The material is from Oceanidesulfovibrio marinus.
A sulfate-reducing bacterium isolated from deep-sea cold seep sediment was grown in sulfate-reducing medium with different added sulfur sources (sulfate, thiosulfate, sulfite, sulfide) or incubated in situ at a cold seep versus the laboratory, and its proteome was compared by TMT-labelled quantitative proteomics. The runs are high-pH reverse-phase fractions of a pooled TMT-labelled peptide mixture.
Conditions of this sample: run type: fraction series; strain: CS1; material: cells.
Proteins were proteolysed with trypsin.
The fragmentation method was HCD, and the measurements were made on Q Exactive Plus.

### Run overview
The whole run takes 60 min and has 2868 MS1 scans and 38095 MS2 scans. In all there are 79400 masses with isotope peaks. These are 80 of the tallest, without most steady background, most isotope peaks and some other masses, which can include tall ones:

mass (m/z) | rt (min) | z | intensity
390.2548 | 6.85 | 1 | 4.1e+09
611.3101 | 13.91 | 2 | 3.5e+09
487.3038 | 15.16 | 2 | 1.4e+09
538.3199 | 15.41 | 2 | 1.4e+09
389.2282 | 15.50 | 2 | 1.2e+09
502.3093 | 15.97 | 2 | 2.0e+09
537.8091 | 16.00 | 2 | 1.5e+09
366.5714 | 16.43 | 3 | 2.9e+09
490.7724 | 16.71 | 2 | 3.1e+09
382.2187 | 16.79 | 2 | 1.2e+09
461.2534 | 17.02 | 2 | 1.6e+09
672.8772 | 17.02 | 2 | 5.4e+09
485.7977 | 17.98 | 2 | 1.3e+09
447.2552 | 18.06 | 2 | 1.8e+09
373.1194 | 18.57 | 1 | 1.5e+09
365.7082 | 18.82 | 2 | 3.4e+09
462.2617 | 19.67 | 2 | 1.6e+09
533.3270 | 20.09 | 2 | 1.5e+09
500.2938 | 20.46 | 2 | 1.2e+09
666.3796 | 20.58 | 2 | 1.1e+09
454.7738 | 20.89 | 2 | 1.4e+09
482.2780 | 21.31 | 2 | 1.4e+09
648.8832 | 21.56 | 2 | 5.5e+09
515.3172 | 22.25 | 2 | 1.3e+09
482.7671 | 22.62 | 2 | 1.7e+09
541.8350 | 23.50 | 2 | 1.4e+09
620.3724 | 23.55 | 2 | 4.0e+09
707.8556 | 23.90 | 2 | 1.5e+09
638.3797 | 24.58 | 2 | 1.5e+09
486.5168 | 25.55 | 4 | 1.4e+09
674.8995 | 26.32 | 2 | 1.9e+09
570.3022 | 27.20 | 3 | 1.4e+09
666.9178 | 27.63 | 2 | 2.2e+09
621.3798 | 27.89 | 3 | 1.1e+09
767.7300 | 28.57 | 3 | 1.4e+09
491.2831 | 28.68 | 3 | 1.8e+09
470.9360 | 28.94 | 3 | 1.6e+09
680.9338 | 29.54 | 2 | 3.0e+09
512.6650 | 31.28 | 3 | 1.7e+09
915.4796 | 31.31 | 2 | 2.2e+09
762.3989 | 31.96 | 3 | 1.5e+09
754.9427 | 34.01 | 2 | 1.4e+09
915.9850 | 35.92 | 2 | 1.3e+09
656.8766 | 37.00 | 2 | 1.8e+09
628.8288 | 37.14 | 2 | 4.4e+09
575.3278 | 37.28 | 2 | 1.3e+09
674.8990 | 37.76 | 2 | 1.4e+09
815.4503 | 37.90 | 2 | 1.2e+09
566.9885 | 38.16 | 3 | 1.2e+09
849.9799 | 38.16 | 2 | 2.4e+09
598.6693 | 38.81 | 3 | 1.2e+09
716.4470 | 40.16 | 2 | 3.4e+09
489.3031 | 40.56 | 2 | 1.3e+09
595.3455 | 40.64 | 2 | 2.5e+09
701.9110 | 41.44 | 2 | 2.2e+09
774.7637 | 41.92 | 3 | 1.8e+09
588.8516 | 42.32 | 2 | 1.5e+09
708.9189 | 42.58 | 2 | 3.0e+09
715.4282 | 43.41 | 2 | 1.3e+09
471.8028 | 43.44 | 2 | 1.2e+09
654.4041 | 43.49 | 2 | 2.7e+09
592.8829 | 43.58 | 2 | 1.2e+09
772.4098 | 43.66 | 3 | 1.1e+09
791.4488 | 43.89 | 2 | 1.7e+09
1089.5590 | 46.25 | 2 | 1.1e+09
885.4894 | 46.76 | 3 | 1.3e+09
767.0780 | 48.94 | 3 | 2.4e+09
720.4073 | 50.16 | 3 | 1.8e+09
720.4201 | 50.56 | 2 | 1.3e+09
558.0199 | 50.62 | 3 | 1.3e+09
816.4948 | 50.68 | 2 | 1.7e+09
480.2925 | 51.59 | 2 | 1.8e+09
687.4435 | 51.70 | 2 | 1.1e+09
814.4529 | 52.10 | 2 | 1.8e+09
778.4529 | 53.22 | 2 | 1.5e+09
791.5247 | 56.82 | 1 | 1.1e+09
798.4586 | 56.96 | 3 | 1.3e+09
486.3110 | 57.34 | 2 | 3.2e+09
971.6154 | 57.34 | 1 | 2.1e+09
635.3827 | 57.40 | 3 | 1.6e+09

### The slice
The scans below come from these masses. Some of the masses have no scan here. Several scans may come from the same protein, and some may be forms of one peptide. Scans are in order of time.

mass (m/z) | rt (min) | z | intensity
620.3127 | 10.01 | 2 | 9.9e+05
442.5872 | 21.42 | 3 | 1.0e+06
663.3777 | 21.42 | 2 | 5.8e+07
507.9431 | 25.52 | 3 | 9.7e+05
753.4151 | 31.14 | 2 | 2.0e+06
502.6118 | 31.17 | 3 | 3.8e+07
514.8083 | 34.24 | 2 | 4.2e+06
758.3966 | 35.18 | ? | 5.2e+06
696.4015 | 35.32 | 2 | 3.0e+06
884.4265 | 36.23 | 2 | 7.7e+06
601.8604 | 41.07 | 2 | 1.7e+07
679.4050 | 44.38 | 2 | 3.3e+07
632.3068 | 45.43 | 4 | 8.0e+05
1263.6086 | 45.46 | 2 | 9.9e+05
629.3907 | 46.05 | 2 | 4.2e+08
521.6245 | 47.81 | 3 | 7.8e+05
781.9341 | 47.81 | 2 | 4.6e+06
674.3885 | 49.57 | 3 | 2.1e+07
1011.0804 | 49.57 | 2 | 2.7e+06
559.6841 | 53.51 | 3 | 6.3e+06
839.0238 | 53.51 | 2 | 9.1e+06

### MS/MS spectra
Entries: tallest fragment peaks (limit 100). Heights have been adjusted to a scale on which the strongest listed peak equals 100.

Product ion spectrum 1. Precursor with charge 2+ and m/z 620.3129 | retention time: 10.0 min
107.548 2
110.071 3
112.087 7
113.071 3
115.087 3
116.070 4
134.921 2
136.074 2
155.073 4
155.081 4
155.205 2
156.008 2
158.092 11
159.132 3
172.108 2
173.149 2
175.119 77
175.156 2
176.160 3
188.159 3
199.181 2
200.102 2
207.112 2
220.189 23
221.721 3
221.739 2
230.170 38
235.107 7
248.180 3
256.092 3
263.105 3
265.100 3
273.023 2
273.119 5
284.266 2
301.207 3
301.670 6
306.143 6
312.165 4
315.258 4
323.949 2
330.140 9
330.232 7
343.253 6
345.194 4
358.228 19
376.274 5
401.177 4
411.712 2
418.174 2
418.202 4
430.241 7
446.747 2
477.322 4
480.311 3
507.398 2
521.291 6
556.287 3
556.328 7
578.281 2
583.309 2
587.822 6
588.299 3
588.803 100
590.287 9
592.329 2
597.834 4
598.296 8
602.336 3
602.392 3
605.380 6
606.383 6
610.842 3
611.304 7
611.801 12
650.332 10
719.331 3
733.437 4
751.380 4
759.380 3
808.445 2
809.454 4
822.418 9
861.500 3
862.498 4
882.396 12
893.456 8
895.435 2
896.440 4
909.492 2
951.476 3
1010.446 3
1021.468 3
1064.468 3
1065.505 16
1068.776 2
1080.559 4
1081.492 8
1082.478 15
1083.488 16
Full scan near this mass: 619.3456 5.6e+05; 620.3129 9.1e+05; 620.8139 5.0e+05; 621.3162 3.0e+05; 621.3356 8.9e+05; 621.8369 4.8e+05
Assignments:
immonium R-NH3	112.087
immonium Y	136.074
y1-NH3	158.092
y1	175.119
AAG internal	200.102
whole tag	230.170
y2-NH3	273.119
y3-NH3	330.140
a1	330.232
b1	358.228
y4-NH3	401.177
y4	418.202
b2	521.291
y6	590.287
precursor-H2O++	611.304
precursor-NH3++	611.801
b3	650.332
y7	719.331
b4	751.380
b5	822.418
y8	882.396
b6	893.456
b8	1065.505
Best candidate: (tmt)-QYETAAGDR [high]
From: Ribosomal RNA small subunit methyltransferase G (rsmG, A0ABX6NAC0)

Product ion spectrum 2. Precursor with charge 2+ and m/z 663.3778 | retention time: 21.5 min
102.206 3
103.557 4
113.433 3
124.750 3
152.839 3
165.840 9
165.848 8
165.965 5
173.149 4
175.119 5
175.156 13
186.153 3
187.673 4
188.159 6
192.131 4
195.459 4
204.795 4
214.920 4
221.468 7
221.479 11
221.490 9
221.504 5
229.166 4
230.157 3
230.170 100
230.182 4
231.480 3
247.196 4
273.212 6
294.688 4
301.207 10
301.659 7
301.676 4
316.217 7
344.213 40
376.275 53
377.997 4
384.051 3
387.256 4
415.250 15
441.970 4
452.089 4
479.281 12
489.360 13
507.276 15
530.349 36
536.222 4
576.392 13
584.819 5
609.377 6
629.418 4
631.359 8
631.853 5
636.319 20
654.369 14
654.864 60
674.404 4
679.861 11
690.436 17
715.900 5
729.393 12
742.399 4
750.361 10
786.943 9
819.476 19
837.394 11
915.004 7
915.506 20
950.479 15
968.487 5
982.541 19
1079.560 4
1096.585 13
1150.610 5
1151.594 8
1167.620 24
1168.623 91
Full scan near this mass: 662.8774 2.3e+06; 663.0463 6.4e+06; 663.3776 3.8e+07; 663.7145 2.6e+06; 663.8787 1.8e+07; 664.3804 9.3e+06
Assignments:
whole tag	230.170
a1	316.217
b1	344.213
y1	376.275
a2	479.281
y2	489.360
b2	507.276
y3	576.392
b3	636.319
precursor-H2O++	654.369
precursor-NH3++	654.864
y4	690.436
b4	750.361
y5	819.476
b5	837.394
b6	950.479
y6	982.541
Best candidate: (tmt)-NYENSLK(tmt) [high]
From: DUF4892 domain-containing protein (E8L03_16110, A0ABX6NL45)

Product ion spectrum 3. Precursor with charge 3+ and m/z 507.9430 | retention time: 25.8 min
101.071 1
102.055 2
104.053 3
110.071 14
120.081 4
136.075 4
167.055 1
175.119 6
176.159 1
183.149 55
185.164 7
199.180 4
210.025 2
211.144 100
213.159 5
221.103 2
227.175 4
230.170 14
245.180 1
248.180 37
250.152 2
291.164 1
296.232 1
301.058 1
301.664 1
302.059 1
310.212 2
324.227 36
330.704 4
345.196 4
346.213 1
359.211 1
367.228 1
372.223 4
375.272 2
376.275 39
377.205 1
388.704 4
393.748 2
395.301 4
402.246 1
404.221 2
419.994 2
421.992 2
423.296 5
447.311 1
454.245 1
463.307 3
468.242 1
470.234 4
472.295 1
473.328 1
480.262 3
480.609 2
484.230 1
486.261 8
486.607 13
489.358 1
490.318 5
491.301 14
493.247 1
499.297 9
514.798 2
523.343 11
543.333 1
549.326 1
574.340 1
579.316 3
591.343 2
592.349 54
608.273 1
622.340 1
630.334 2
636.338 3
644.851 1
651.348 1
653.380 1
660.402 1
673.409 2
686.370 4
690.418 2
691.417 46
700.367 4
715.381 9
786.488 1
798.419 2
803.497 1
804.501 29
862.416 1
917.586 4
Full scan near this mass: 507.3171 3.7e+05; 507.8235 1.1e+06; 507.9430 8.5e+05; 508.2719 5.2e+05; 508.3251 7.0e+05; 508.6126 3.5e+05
Assignments:
immonium E	102.055
immonium M	104.053
immonium H	110.071
immonium F	120.081
whole tag	230.170
y3++	330.704
b1	359.211
y4-CH4SO++	372.223
y1	376.275
y4++	404.221
b2	472.295
precursor-CH4SO+++	486.607
y2	523.343
b3	543.333
y3	660.402
b5	715.381
b6-CH4SO	798.419
b6	862.416
Best candidate: (tmt)-ELAGDM(ox)HFK(tmt) [fairly high]
From: Bifunctional cobalt-precorrin-7 (C(5))-methyltransferase/cobalt-precorrin-6B (C(15))-methyltransferase (cbiE, A0A6P1ZIG4)

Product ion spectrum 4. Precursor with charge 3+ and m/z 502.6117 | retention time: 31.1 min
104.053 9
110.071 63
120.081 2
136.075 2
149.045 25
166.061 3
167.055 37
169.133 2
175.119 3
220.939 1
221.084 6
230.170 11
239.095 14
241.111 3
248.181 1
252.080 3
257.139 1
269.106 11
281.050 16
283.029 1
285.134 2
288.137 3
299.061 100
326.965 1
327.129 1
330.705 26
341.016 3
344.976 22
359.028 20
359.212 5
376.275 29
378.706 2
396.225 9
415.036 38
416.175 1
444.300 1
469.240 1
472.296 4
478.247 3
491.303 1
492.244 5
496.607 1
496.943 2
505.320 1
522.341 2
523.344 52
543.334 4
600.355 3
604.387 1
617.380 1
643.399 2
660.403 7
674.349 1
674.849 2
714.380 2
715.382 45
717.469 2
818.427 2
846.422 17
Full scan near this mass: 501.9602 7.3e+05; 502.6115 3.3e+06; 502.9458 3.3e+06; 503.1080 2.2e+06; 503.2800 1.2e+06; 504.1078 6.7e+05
Compared with scan 3, this peptide measures about 15.99 Da lighter. The peaks in common include that scan's b1, b2, b3, b5, y1, y2, y3 and y3++. Moved by the same mass, divided by the ion's charge: scan 3's b6 to 846.422, y4++ to 396.225.
Assignments:
immonium M	104.053
immonium H	110.071
immonium F	120.081
whole tag	230.170
MH-CO internal	241.111
HF-CO internal	257.139
MH internal	269.106
HF internal	285.134
y3++	330.705
b1	359.212
y1	376.275
y4++	396.225
MHF internal	416.175
a2	444.300
b2	472.296
b7++	492.244
precursor-H2O+++	496.607
precursor-H2O+++ isotope	496.943
y2	523.344
b3	543.334
b4	600.355
y3	660.403
b5	715.382
a6	818.427
b6	846.422
Best candidate: (tmt)-ELAGDMHFK(tmt) [high]
From: Bifunctional cobalt-precorrin-7 (C(5))-methyltransferase/cobalt-precorrin-6B (C(15))-methyltransferase (cbiE, A0A6P1ZIG4)

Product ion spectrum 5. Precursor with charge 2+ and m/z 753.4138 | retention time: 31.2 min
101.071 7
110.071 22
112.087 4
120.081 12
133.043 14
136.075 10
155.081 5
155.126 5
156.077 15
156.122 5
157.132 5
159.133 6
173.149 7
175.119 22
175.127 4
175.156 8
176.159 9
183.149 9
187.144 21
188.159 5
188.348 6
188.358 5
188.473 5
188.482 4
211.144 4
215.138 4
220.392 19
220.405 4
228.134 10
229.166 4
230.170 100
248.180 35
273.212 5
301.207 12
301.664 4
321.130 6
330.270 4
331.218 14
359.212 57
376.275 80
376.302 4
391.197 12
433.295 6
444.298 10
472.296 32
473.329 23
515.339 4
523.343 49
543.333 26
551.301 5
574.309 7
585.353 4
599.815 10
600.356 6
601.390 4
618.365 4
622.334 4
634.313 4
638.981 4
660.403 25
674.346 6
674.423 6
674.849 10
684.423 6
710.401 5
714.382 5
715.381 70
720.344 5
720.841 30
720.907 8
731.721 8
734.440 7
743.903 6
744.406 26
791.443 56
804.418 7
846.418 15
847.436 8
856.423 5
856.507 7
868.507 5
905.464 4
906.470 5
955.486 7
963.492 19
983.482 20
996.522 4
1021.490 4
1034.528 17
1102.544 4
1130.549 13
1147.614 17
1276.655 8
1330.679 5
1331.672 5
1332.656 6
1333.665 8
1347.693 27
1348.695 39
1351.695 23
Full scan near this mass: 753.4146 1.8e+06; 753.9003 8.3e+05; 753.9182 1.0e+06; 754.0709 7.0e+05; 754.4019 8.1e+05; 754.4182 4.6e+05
The same neutral mass as scan 4, at another charge and at about the same time. Recurring here: scan 4's b2, b3, b4, b5, b6, y1, y2 and y3.
Assignments:
immonium H	110.071
immonium F	120.081
whole tag	230.170
a1	331.218
b1	359.212
y1	376.275
a2	444.298
b2	472.296
a3	515.339
y2	523.343
b3	543.333
y8++	574.309
b4	600.356
y3	660.403
b5	715.381
precursor-H2O++	744.406
y4	791.443
b6	846.418
y5	906.470
a7	955.486
y6	963.492
b7	983.482
y7	1034.528
b8	1130.549
y8	1147.614
Best candidate: (tmt)-ELAGDMHFK(tmt) [high]
From: Bifunctional cobalt-precorrin-7 (C(5))-methyltransferase/cobalt-precorrin-6B (C(15))-methyltransferase (cbiE, A0A6P1ZIG4)

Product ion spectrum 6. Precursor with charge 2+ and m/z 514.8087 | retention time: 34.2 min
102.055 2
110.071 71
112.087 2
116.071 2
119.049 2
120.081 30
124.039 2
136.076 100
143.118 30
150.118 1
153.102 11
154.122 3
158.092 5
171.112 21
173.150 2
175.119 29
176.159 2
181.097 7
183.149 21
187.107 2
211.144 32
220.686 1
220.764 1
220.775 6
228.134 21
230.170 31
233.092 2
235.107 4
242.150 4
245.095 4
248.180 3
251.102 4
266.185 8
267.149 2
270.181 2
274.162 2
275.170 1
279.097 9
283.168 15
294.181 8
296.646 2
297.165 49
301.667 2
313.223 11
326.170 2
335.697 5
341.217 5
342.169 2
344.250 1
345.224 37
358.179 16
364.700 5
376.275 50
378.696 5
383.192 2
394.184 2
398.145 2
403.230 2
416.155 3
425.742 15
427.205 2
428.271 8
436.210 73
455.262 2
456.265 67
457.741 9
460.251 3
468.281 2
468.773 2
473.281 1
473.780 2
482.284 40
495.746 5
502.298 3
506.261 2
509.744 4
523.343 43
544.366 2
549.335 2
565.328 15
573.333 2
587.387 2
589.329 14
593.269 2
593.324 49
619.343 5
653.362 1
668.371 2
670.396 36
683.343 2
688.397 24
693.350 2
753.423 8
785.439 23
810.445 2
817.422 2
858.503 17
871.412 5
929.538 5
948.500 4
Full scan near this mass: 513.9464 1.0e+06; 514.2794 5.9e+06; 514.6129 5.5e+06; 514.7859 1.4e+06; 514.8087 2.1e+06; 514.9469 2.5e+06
Assignments:
immonium R-NH3	112.087
a2	143.118
b2-H2O	153.102
y1-NH3	158.092
b2	171.112
y1	175.119
b3	228.134
AGI internal	242.150
GIV internal	270.181
a4	313.223
y6-H2O++	335.697
b4	341.217
y3	403.230
y9-H2O++	456.265
y4	502.298
y5	589.329
y6	688.397
y8	858.503
y9	929.538
Best candidate: VAGIVSVLDR [high]
From: Orotate phosphoribosyltransferase (pyrE, A0A6P1ZJH1)

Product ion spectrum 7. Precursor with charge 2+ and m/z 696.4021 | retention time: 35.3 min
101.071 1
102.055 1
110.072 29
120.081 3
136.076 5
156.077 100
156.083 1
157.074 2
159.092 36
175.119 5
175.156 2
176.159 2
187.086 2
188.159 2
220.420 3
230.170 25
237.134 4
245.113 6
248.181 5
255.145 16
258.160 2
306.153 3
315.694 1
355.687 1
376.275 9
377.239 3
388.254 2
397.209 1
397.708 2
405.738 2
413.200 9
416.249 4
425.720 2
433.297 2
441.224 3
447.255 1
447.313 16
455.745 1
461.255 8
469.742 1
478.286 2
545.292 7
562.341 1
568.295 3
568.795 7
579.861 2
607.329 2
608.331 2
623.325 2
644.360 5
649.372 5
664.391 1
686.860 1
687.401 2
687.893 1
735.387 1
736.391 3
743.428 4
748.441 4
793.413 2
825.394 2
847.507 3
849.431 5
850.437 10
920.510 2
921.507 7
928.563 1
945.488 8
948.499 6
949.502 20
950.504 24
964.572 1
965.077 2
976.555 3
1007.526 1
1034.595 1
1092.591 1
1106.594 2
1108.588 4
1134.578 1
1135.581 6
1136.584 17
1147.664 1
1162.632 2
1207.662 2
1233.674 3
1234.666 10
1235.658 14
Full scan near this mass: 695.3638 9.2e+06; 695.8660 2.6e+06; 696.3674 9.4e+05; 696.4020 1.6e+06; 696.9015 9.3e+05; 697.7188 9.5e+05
Assignments:
immonium E	102.055
immonium W	159.092
whole tag	230.170
y1	376.275
a1	388.254
b1	416.249
y2	447.313
b2	545.292
y3	562.341
b3	644.360
y4	649.372
precursor-H2O++	687.401
precursor-NH3++	687.893
b4	743.428
y5	748.441
y6	847.507
b6	945.488
y7	976.555
Best candidate: (tmt)-WEVVSN(deam)AK(tmt) [high]
From: CpsD/CapB family tyrosine-protein kinase (E8L03_01680, A0ABX6NAU7)

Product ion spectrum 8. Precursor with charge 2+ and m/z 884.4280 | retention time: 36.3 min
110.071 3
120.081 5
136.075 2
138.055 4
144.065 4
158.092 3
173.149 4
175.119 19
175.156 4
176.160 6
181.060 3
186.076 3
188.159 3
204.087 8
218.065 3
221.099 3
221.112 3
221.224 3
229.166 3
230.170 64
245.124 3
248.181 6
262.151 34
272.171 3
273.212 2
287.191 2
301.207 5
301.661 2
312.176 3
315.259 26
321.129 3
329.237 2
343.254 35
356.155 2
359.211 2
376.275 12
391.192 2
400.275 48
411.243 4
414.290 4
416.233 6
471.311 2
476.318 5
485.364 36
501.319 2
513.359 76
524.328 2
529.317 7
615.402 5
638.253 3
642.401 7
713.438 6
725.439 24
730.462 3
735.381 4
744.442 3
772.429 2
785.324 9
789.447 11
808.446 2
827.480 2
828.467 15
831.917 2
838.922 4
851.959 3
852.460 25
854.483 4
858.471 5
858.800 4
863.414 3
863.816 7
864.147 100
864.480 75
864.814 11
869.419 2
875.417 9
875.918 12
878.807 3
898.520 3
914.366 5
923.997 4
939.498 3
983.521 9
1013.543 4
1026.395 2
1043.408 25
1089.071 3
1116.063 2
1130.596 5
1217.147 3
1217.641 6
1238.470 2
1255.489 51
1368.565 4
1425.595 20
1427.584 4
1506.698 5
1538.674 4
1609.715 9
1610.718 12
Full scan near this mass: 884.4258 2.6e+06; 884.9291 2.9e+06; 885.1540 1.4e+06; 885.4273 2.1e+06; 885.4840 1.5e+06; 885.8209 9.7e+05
Assignments:
immonium F	120.081
y1-NH3	158.092
y1	175.119
whole tag	230.170
y2-NH3	245.124
y2	262.151
a1	315.259
b1	343.254
y3	391.192
b2	400.275
a3	485.364
b3	513.359
y5	638.253
b5	725.439
y6	785.324
b6	854.483
precursor-H2O++	875.417
precursor-NH3++	875.918
y7	914.366
b7	983.521
y8	1043.408
b8	1130.596
y10-NH3	1238.470
y10	1255.489
y11	1368.565
y12	1425.595
b11	1506.698
Best candidate: (tmt)-IGIPDEEFSC(cam)ESR [high]
From: Bifunctional cobalt-precorrin-7 (C(5))-methyltransferase/cobalt-precorrin-6B (C(15))-methyltransferase (cbiE, A0A6P1ZIG4)

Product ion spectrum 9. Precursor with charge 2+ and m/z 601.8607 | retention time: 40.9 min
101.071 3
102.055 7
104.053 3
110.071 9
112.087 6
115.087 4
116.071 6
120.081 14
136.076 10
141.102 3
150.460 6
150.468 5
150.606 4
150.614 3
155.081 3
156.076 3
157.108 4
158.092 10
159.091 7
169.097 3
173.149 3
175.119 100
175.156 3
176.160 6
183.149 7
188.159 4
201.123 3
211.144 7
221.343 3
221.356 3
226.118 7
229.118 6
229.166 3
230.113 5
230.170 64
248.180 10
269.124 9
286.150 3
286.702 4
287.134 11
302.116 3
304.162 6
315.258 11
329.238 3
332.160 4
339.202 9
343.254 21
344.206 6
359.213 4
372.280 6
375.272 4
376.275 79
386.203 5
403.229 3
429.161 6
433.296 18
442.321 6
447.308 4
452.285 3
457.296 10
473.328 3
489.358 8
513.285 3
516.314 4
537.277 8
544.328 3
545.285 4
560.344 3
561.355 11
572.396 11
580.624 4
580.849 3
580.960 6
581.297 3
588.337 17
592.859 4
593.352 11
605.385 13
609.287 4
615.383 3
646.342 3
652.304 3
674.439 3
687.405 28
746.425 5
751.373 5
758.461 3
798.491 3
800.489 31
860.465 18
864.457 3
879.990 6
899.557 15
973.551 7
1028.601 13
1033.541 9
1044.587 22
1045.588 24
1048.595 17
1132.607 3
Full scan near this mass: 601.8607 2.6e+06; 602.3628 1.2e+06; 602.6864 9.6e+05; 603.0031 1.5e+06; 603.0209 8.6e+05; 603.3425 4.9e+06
Assignments:
immonium E	102.055
immonium M	104.053
immonium R-NH3	112.087
y1-H2O	157.108
y1-NH3	158.092
y1	175.119
whole tag	230.170
y2-H2O	286.150
y2-NH3	287.134
y2	304.162
a1	315.258
b1	343.254
y3-NH3	386.203
y3	403.229
b2	457.296
y4	516.314
a3	560.344
b3	588.337
precursor-H2O++	592.859
precursor-NH3++	593.352
y5	615.383
b4	687.405
y6	746.425
b5	800.489
y7	860.465
b6	899.557
b7	1028.601
Best candidate: (tmt)-LNMVLVER [high]
From: Bifunctional cobalt-precorrin-7 (C(5))-methyltransferase/cobalt-precorrin-6B (C(15))-methyltransferase (cbiE, A0A6P1ZIG4)
Likely interfering peptide: (tmt)-VLYPSEDVIQGK(tmt)/3 at m/z 602.68, with y1 376.275, y2 433.296, b2 442.321, y3 561.355, b3 605.385, y4 674.439, b7 1033.541, b8 1132.607

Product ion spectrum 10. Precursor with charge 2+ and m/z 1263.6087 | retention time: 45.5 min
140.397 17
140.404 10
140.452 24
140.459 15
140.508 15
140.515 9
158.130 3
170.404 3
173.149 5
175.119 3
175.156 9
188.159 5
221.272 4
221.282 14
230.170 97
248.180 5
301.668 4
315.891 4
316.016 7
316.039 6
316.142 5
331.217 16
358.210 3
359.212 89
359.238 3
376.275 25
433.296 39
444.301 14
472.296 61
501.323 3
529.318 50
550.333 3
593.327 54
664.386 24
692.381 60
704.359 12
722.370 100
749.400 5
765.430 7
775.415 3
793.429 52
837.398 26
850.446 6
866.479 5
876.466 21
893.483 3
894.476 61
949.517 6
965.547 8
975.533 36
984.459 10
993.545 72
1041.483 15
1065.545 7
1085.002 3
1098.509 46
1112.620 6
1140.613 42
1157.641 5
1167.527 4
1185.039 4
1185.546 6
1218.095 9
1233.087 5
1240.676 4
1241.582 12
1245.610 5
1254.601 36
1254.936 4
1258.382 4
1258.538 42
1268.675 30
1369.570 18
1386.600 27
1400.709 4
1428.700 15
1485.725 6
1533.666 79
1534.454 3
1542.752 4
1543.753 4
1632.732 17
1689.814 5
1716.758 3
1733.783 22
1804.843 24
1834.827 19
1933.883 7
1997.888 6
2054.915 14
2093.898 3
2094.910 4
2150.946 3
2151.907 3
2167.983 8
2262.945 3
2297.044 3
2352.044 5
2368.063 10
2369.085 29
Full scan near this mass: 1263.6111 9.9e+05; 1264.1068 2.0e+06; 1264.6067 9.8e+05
Assignments:
whole tag	230.170
a1	331.217
b1	359.212
y1	376.275
y2	433.296
a2	444.301
b2	472.296
a3	501.323
b3	529.318
y3	593.327
a4	664.386
b4	692.381
y4-H2O	704.359
y4	722.370
a5	765.430
b5-H2O	775.415
b5	793.429
y5	837.398
a6	866.479
b6-H2O	876.466
b6	894.476
a7	965.547
b7-H2O	975.533
y6	984.459
b7	993.545
y7	1041.483
y8	1098.509
a8	1112.620
b8	1140.613
a9	1240.676
precursor-H2O++	1254.601
y9	1258.538
b9	1268.675
y10-NH3	1369.570
y10	1386.600
a10	1400.709
b10	1428.700
b11	1485.725
y11	1533.666
b12	1542.752
b12 isotope	1543.753
y12	1632.732
b13	1689.814
y13-NH3	1716.758
y13	1733.783
b14	1804.843
y14	1834.827
b15	1933.883
y15	1997.888
y16	2054.915
b16	2093.898
b16 isotope	2094.910
b17	2150.946
y17	2167.983
Best candidate: (tmt)-ELGYTTVFQC(cam)GGFDEC(cam)GK(tmt) [high]
From: DUF4892 domain-containing protein (E8L03_16110, A0ABX6NL45)

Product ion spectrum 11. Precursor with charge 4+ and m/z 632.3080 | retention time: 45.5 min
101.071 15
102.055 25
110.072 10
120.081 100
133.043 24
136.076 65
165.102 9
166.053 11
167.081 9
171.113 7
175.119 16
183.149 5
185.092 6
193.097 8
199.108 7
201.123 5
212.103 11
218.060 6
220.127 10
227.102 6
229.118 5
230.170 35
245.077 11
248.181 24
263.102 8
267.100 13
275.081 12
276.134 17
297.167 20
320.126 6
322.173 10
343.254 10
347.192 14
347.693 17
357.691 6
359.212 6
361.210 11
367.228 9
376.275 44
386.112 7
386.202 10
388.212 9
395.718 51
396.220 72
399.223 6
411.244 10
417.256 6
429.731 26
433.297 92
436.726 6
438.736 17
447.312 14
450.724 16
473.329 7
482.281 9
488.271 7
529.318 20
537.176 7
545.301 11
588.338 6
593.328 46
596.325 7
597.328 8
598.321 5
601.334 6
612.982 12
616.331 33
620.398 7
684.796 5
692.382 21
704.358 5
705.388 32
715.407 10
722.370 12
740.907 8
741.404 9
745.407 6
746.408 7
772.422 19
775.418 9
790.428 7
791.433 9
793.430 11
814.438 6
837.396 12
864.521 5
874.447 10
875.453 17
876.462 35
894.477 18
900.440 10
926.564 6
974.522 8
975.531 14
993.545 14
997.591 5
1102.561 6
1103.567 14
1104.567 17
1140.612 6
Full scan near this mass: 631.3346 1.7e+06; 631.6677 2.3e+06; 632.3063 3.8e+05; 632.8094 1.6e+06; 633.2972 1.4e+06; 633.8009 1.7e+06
The same neutral mass as scan 10, in a different charge state and at about the same time. Shared peaks include scan 10's b6, b7, b8, y1, y2, y3, y4 and y5.
Assignments:
immonium Q	101.071
immonium E	102.055
immonium F	120.081
immonium C(cam)	133.043
immonium Y	136.076
whole tag	230.170
C(cam)GG internal	275.081
y3++	297.167
GFD internal	320.126
b1	359.212
y1	376.275
y2	433.297
b3	529.318
y3	593.328
y10-H2O++	684.796
b4	692.382
y4-H2O	704.358
y4	722.370
b5-H2O	775.418
b5	793.430
y5	837.396
b6-H2O	876.462
b6	894.477
b7-H2O	975.531
b7	993.545
b8	1140.612
Best candidate: (tmt)-ELGYTTVFQC(cam)GGFDEC(cam)GK(tmt) [high]
From: DUF4892 domain-containing protein (E8L03_16110, A0ABX6NL45)

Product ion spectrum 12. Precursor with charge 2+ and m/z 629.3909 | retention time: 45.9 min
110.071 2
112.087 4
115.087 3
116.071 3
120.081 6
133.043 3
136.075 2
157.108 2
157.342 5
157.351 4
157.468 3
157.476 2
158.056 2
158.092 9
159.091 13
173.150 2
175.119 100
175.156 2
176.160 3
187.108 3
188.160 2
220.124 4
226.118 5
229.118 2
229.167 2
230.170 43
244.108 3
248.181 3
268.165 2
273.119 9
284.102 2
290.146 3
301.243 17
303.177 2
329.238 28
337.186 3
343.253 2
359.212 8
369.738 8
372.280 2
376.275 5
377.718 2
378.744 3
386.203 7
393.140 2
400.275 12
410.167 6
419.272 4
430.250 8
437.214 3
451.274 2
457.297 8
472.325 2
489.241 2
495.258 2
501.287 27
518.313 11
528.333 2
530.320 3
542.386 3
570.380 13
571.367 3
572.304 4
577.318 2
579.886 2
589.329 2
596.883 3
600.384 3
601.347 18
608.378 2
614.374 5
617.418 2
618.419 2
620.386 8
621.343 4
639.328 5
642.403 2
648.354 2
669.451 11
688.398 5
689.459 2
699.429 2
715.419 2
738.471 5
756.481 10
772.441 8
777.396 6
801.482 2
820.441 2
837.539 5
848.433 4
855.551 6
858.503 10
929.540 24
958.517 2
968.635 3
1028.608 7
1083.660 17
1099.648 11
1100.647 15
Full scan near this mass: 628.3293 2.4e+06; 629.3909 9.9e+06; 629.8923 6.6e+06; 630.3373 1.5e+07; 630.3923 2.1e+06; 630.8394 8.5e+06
Compared with scan 6, the neutral mass is about 229.16 Da heavier. Shared peaks include scan 6's y1, y5, y6, y8 and y9. Shifted by that mass: scan 6's b2 to 400.275, b3 to 457.297, b4 to 570.380.
Assignments:
immonium R-NH3	112.087
y1-H2O	157.108
y1-NH3	158.092
y1	175.119
VS internal	187.108
LD internal	229.118
whole tag	230.170
y2-NH3	273.119
y2	290.146
a1	301.243
b1	329.238
a2	372.280
y3-NH3	386.203
b2	400.275
b3	457.297
a4	542.386
b4	570.380
y5-NH3	572.304
y5	589.329
precursor-H2O++	620.386
b5	669.451
y6	688.398
b6-H2O	738.471
b6	756.481
y7	801.482
b7-H2O	837.539
b7	855.551
y8	858.503
y9	929.540
b8	968.635
b9	1083.660
Best candidate: (tmt)-VAGIVSVLDR [high]
From: Orotate phosphoribosyltransferase (pyrE, A0A6P1ZJH1)

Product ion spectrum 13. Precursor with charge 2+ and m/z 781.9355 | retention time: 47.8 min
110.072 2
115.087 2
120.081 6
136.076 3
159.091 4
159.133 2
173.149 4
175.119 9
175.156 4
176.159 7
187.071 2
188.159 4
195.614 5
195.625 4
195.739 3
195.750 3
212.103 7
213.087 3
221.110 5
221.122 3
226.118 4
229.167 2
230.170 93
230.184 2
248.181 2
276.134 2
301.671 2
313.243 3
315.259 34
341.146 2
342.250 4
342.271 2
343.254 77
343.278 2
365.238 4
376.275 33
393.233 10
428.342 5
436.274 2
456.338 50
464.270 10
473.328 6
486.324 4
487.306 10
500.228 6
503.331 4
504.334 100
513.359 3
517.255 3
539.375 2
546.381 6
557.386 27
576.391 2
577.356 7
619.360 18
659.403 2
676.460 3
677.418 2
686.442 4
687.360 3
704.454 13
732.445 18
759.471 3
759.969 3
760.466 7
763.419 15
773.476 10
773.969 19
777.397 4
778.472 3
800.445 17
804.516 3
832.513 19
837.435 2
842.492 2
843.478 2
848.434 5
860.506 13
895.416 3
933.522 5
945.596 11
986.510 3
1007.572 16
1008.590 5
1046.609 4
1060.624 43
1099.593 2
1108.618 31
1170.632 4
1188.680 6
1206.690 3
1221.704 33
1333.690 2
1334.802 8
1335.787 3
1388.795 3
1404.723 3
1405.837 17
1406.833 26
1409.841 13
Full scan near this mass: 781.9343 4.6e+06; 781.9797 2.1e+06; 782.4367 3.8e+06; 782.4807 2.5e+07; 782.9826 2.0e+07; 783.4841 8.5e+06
Assignments:
immonium Y	136.076
y1	175.119
whole tag	230.170
a1	365.238
b1	393.233
a2	436.274
b2	464.270
y4-NH3	500.228
y4	517.255
b3	577.356
y6	687.360
b5	763.419
y7	800.445
b7	933.522
y9	986.510
b8	1046.609
y10	1099.593
y11	1170.632
Best candidate: (tmt)-YAIADLGLPNMR [fairly high]
From: Ribosomal RNA small subunit methyltransferase G (rsmG, A0ABX6NAC0)

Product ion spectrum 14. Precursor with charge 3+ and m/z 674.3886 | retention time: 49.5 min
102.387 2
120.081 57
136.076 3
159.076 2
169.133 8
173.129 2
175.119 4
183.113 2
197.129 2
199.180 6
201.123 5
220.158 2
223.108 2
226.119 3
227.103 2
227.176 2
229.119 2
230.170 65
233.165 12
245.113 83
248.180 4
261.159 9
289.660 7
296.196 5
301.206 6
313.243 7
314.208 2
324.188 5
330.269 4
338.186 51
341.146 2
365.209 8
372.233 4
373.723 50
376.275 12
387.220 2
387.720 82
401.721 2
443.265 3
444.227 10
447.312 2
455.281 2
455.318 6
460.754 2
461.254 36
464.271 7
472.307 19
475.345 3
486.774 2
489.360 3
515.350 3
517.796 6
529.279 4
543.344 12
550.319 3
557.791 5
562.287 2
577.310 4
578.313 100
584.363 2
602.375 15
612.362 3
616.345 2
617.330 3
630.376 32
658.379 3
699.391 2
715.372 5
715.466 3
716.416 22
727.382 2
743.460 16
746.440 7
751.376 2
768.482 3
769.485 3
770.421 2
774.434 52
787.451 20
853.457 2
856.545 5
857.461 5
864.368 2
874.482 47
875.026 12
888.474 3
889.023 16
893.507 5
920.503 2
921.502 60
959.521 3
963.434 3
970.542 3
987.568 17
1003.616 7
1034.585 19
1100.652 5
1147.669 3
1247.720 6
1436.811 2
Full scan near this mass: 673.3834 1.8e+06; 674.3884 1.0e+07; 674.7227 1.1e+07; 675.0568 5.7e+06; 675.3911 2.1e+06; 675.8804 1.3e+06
Assignments:
immonium F	120.081
immonium Y	136.076
SA internal	159.076
PV-CO internal	169.133
IS-CO internal	173.129
IS-H2O internal	183.113
PV internal	197.129
II-CO internal	199.180
IS internal	201.123
y2-H2O	227.103
II internal	227.176
whole tag	230.170
FI-CO internal	233.165
y2	245.113
FI internal	261.159
IIS-H2O internal	296.196
b1	301.206
IIS internal	314.208
K(tmt)P internal	455.318
b2	464.271
NK(tmt) internal	472.307
ANK(tmt) internal	543.344
a3	550.319
b3	578.313
y3-H2O	584.363
y3	602.375
SANK(tmt) internal	630.376
y4-NH3	699.391
y4	716.416
a5	746.440
y5-NH3	770.421
b5	774.434
y5	787.451
y6-NH3	857.461
y6	874.482
b12++	889.023
a6	893.507
b6	921.502
y7-NH3	970.542
y7	987.568
b7	1034.585
y8	1100.652
b8	1147.669
y9	1247.720
Best candidate: (tmt)-AYNPVFIISANK(tmt)PE [high]
From: Bifunctional cobalt-precorrin-7 (C(5))-methyltransferase/cobalt-precorrin-6B (C(15))-methyltransferase (cbiE, A0A6P1ZIG4)

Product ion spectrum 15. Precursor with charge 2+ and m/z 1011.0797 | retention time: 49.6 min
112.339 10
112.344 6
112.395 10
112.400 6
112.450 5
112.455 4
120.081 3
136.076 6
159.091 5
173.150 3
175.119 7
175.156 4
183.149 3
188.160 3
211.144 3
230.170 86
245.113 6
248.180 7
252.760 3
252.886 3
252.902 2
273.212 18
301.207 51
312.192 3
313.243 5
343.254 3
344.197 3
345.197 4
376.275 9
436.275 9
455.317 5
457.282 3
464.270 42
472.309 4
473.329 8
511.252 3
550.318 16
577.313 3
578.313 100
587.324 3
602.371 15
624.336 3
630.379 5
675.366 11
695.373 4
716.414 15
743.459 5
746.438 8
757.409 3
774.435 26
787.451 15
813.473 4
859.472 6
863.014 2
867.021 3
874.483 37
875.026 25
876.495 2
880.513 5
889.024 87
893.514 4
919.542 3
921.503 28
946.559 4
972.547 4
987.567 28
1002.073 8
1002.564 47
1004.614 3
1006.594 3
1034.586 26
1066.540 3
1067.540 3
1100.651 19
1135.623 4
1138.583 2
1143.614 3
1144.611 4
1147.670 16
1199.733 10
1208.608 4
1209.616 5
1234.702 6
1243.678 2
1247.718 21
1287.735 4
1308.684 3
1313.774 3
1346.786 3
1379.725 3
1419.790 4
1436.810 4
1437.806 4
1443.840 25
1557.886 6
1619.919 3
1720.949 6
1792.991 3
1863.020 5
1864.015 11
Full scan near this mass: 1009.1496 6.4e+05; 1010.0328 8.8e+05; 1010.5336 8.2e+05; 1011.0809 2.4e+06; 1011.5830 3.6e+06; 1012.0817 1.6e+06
The same neutral mass as scan 14, at another charge and at about the same time. Shared peaks include scan 14's y2, y3, y4, y5, y6, y7, y8 and y9.
Assignments:
immonium F	120.081
immonium Y	136.076
whole tag	230.170
y2	245.113
a1	273.212
b1	301.207
PVF internal	344.197
a2	436.275
K(tmt)P internal	455.317
PVFI internal	457.282
b2	464.270
NK(tmt) internal	472.309
a3	550.318
b3	578.313
y3	602.371
SANK(tmt) internal	630.379
b4	675.366
y4	716.414
a5	746.438
b5-NH3	757.409
b5	774.435
y5	787.451
y6	874.483
b12-NH3++	880.513
b12++	889.024
a6	893.514
b6	921.503
y7	987.567
precursor-H2O++	1002.073
precursor-NH3++	1002.564
a7	1006.594
b7	1034.586
y8	1100.651
b8	1147.670
b9	1234.702
y9	1247.718
b10-H2O	1287.735
y10	1346.786
b11	1419.790
y11	1443.840
y12	1557.886
y13	1720.949
Best candidate: (tmt)-AYNPVFIISANK(tmt)PE [high]
From: Bifunctional cobalt-precorrin-7 (C(5))-methyltransferase/cobalt-precorrin-6B (C(15))-methyltransferase (cbiE, A0A6P1ZIG4)

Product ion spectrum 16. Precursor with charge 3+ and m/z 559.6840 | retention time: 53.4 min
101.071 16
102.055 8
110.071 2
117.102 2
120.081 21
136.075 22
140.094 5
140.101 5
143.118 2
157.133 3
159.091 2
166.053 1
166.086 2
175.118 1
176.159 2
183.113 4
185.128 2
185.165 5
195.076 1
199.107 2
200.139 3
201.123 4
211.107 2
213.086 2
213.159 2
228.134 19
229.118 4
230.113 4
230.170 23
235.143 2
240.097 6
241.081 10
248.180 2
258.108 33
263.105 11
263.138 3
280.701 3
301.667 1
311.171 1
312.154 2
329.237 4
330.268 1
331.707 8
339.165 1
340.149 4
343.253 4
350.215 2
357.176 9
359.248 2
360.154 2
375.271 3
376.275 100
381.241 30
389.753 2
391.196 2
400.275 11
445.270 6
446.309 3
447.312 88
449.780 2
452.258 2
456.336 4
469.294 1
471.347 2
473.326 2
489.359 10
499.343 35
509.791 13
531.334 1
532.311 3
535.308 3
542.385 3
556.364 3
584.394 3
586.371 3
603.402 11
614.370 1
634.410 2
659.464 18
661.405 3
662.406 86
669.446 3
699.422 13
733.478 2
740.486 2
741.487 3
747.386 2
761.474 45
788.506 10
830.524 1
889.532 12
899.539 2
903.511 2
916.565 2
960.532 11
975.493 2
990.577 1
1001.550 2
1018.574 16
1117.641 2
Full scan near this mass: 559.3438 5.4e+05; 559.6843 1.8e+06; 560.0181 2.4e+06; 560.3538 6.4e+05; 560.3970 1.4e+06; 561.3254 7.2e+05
Assignments:
immonium Q	101.071
immonium E	102.055
immonium Y	136.075
LA-CO internal	157.133
LA internal	185.128
VL-CO internal	185.165
VQ-CO internal	200.139
EV-CO internal	201.123
EV-H2O internal	211.107
VL internal	213.159
VQ internal	228.134
EV internal	229.118
QE-CO internal	230.113
whole tag	230.170
VY-CO internal	235.143
QE-H2O internal	240.097
QE internal	258.108
VY internal	263.138
y3++	280.701
b1	329.237
VQE-H2O internal	339.165
VQE internal	357.176
y1-NH3	359.248
y1	376.275
YVQ internal	391.196
b2	400.275
y2	447.312
y6-H2O++	449.780
a3	471.347
b3	499.343
y3-H2O	542.385
a4	634.410
y4	659.464
b4	662.406
a5	733.478
b5	761.474
y5	788.506
b6	889.532
y6-NH3	899.539
y6	916.565
a7	990.577
b7-NH3	1001.550
b7	1018.574
b8	1117.641
Best candidate: (tmt)-VAVYVQEVLAK(tmt) [high]
From: DUF4892 domain-containing protein (E8L03_16110, A0ABX6NL45)

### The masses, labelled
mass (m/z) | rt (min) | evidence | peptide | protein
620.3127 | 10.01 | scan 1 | (tmt)-QYETAAGDR | rsmG
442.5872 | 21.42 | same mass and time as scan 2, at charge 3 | (tmt)-NYENSLK(tmt) | DUF4892 domain-containing protein (A0ABX6NL45)
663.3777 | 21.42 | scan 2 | (tmt)-NYENSLK(tmt) | DUF4892 domain-containing protein (A0ABX6NL45)
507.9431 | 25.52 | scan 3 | (tmt)-ELAGDM(ox)HFK(tmt) | cbiE
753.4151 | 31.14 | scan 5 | (tmt)-ELAGDMHFK(tmt) | cbiE
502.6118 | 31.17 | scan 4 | (tmt)-ELAGDMHFK(tmt) | cbiE
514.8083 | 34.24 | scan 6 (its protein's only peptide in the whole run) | VAGIVSVLDR | pyrE (rests on one peptide)
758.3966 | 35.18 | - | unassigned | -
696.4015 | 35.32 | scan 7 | (tmt)-WEVVSN(deam)AK(tmt) | CpsD/CapB family tyrosine-protein kinase (A0ABX6NAU7)
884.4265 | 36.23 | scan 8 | (tmt)-IGIPDEEFSC(cam)ESR | cbiE
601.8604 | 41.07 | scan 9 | (tmt)-LNMVLVER | cbiE
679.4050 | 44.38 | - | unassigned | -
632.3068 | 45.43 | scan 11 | (tmt)-ELGYTTVFQC(cam)GGFDEC(cam)GK(tmt) | DUF4892 domain-containing protein (A0ABX6NL45)
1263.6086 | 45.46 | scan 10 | (tmt)-ELGYTTVFQC(cam)GGFDEC(cam)GK(tmt) | DUF4892 domain-containing protein (A0ABX6NL45)
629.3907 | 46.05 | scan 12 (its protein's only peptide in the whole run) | (tmt)-VAGIVSVLDR | pyrE (rests on one peptide)
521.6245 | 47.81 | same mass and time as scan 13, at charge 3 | (tmt)-YAIADLGLPNMR | rsmG
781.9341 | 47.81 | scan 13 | (tmt)-YAIADLGLPNMR | rsmG
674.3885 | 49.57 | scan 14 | (tmt)-AYNPVFIISANK(tmt)PE | cbiE
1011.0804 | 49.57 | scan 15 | (tmt)-AYNPVFIISANK(tmt)PE | cbiE
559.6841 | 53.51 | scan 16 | (tmt)-VAVYVQEVLAK(tmt) | DUF4892 domain-containing protein (A0ABX6NL45)
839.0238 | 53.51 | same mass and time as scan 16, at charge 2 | (tmt)-VAVYVQEVLAK(tmt) | DUF4892 domain-containing protein (A0ABX6NL45)

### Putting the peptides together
- Scans 1 and 13: 2 peptides of Ribosomal RNA small subunit methyltransferase G (rsmG, A0ABX6NAC0). These scans cover residues 126-137 and 214-222 of its 233 residues.
- Scans 2, 10, 11 and 16: 3 peptides of DUF4892 domain-containing protein (E8L03_16110, A0ABX6NL45). These scans cover residues 99-123 and 191-201 of its 334 residues.
- Scans 3, 4, 5, 8, 9, 14 and 15: 4 peptides of Bifunctional cobalt-precorrin-7 (C(5))-methyltransferase/cobalt-precorrin-6B (C(15))-methyltransferase (cbiE, A0A6P1ZIG4). These scans cover residues 243-250, 260-272 and 425-447 of its 447 residues.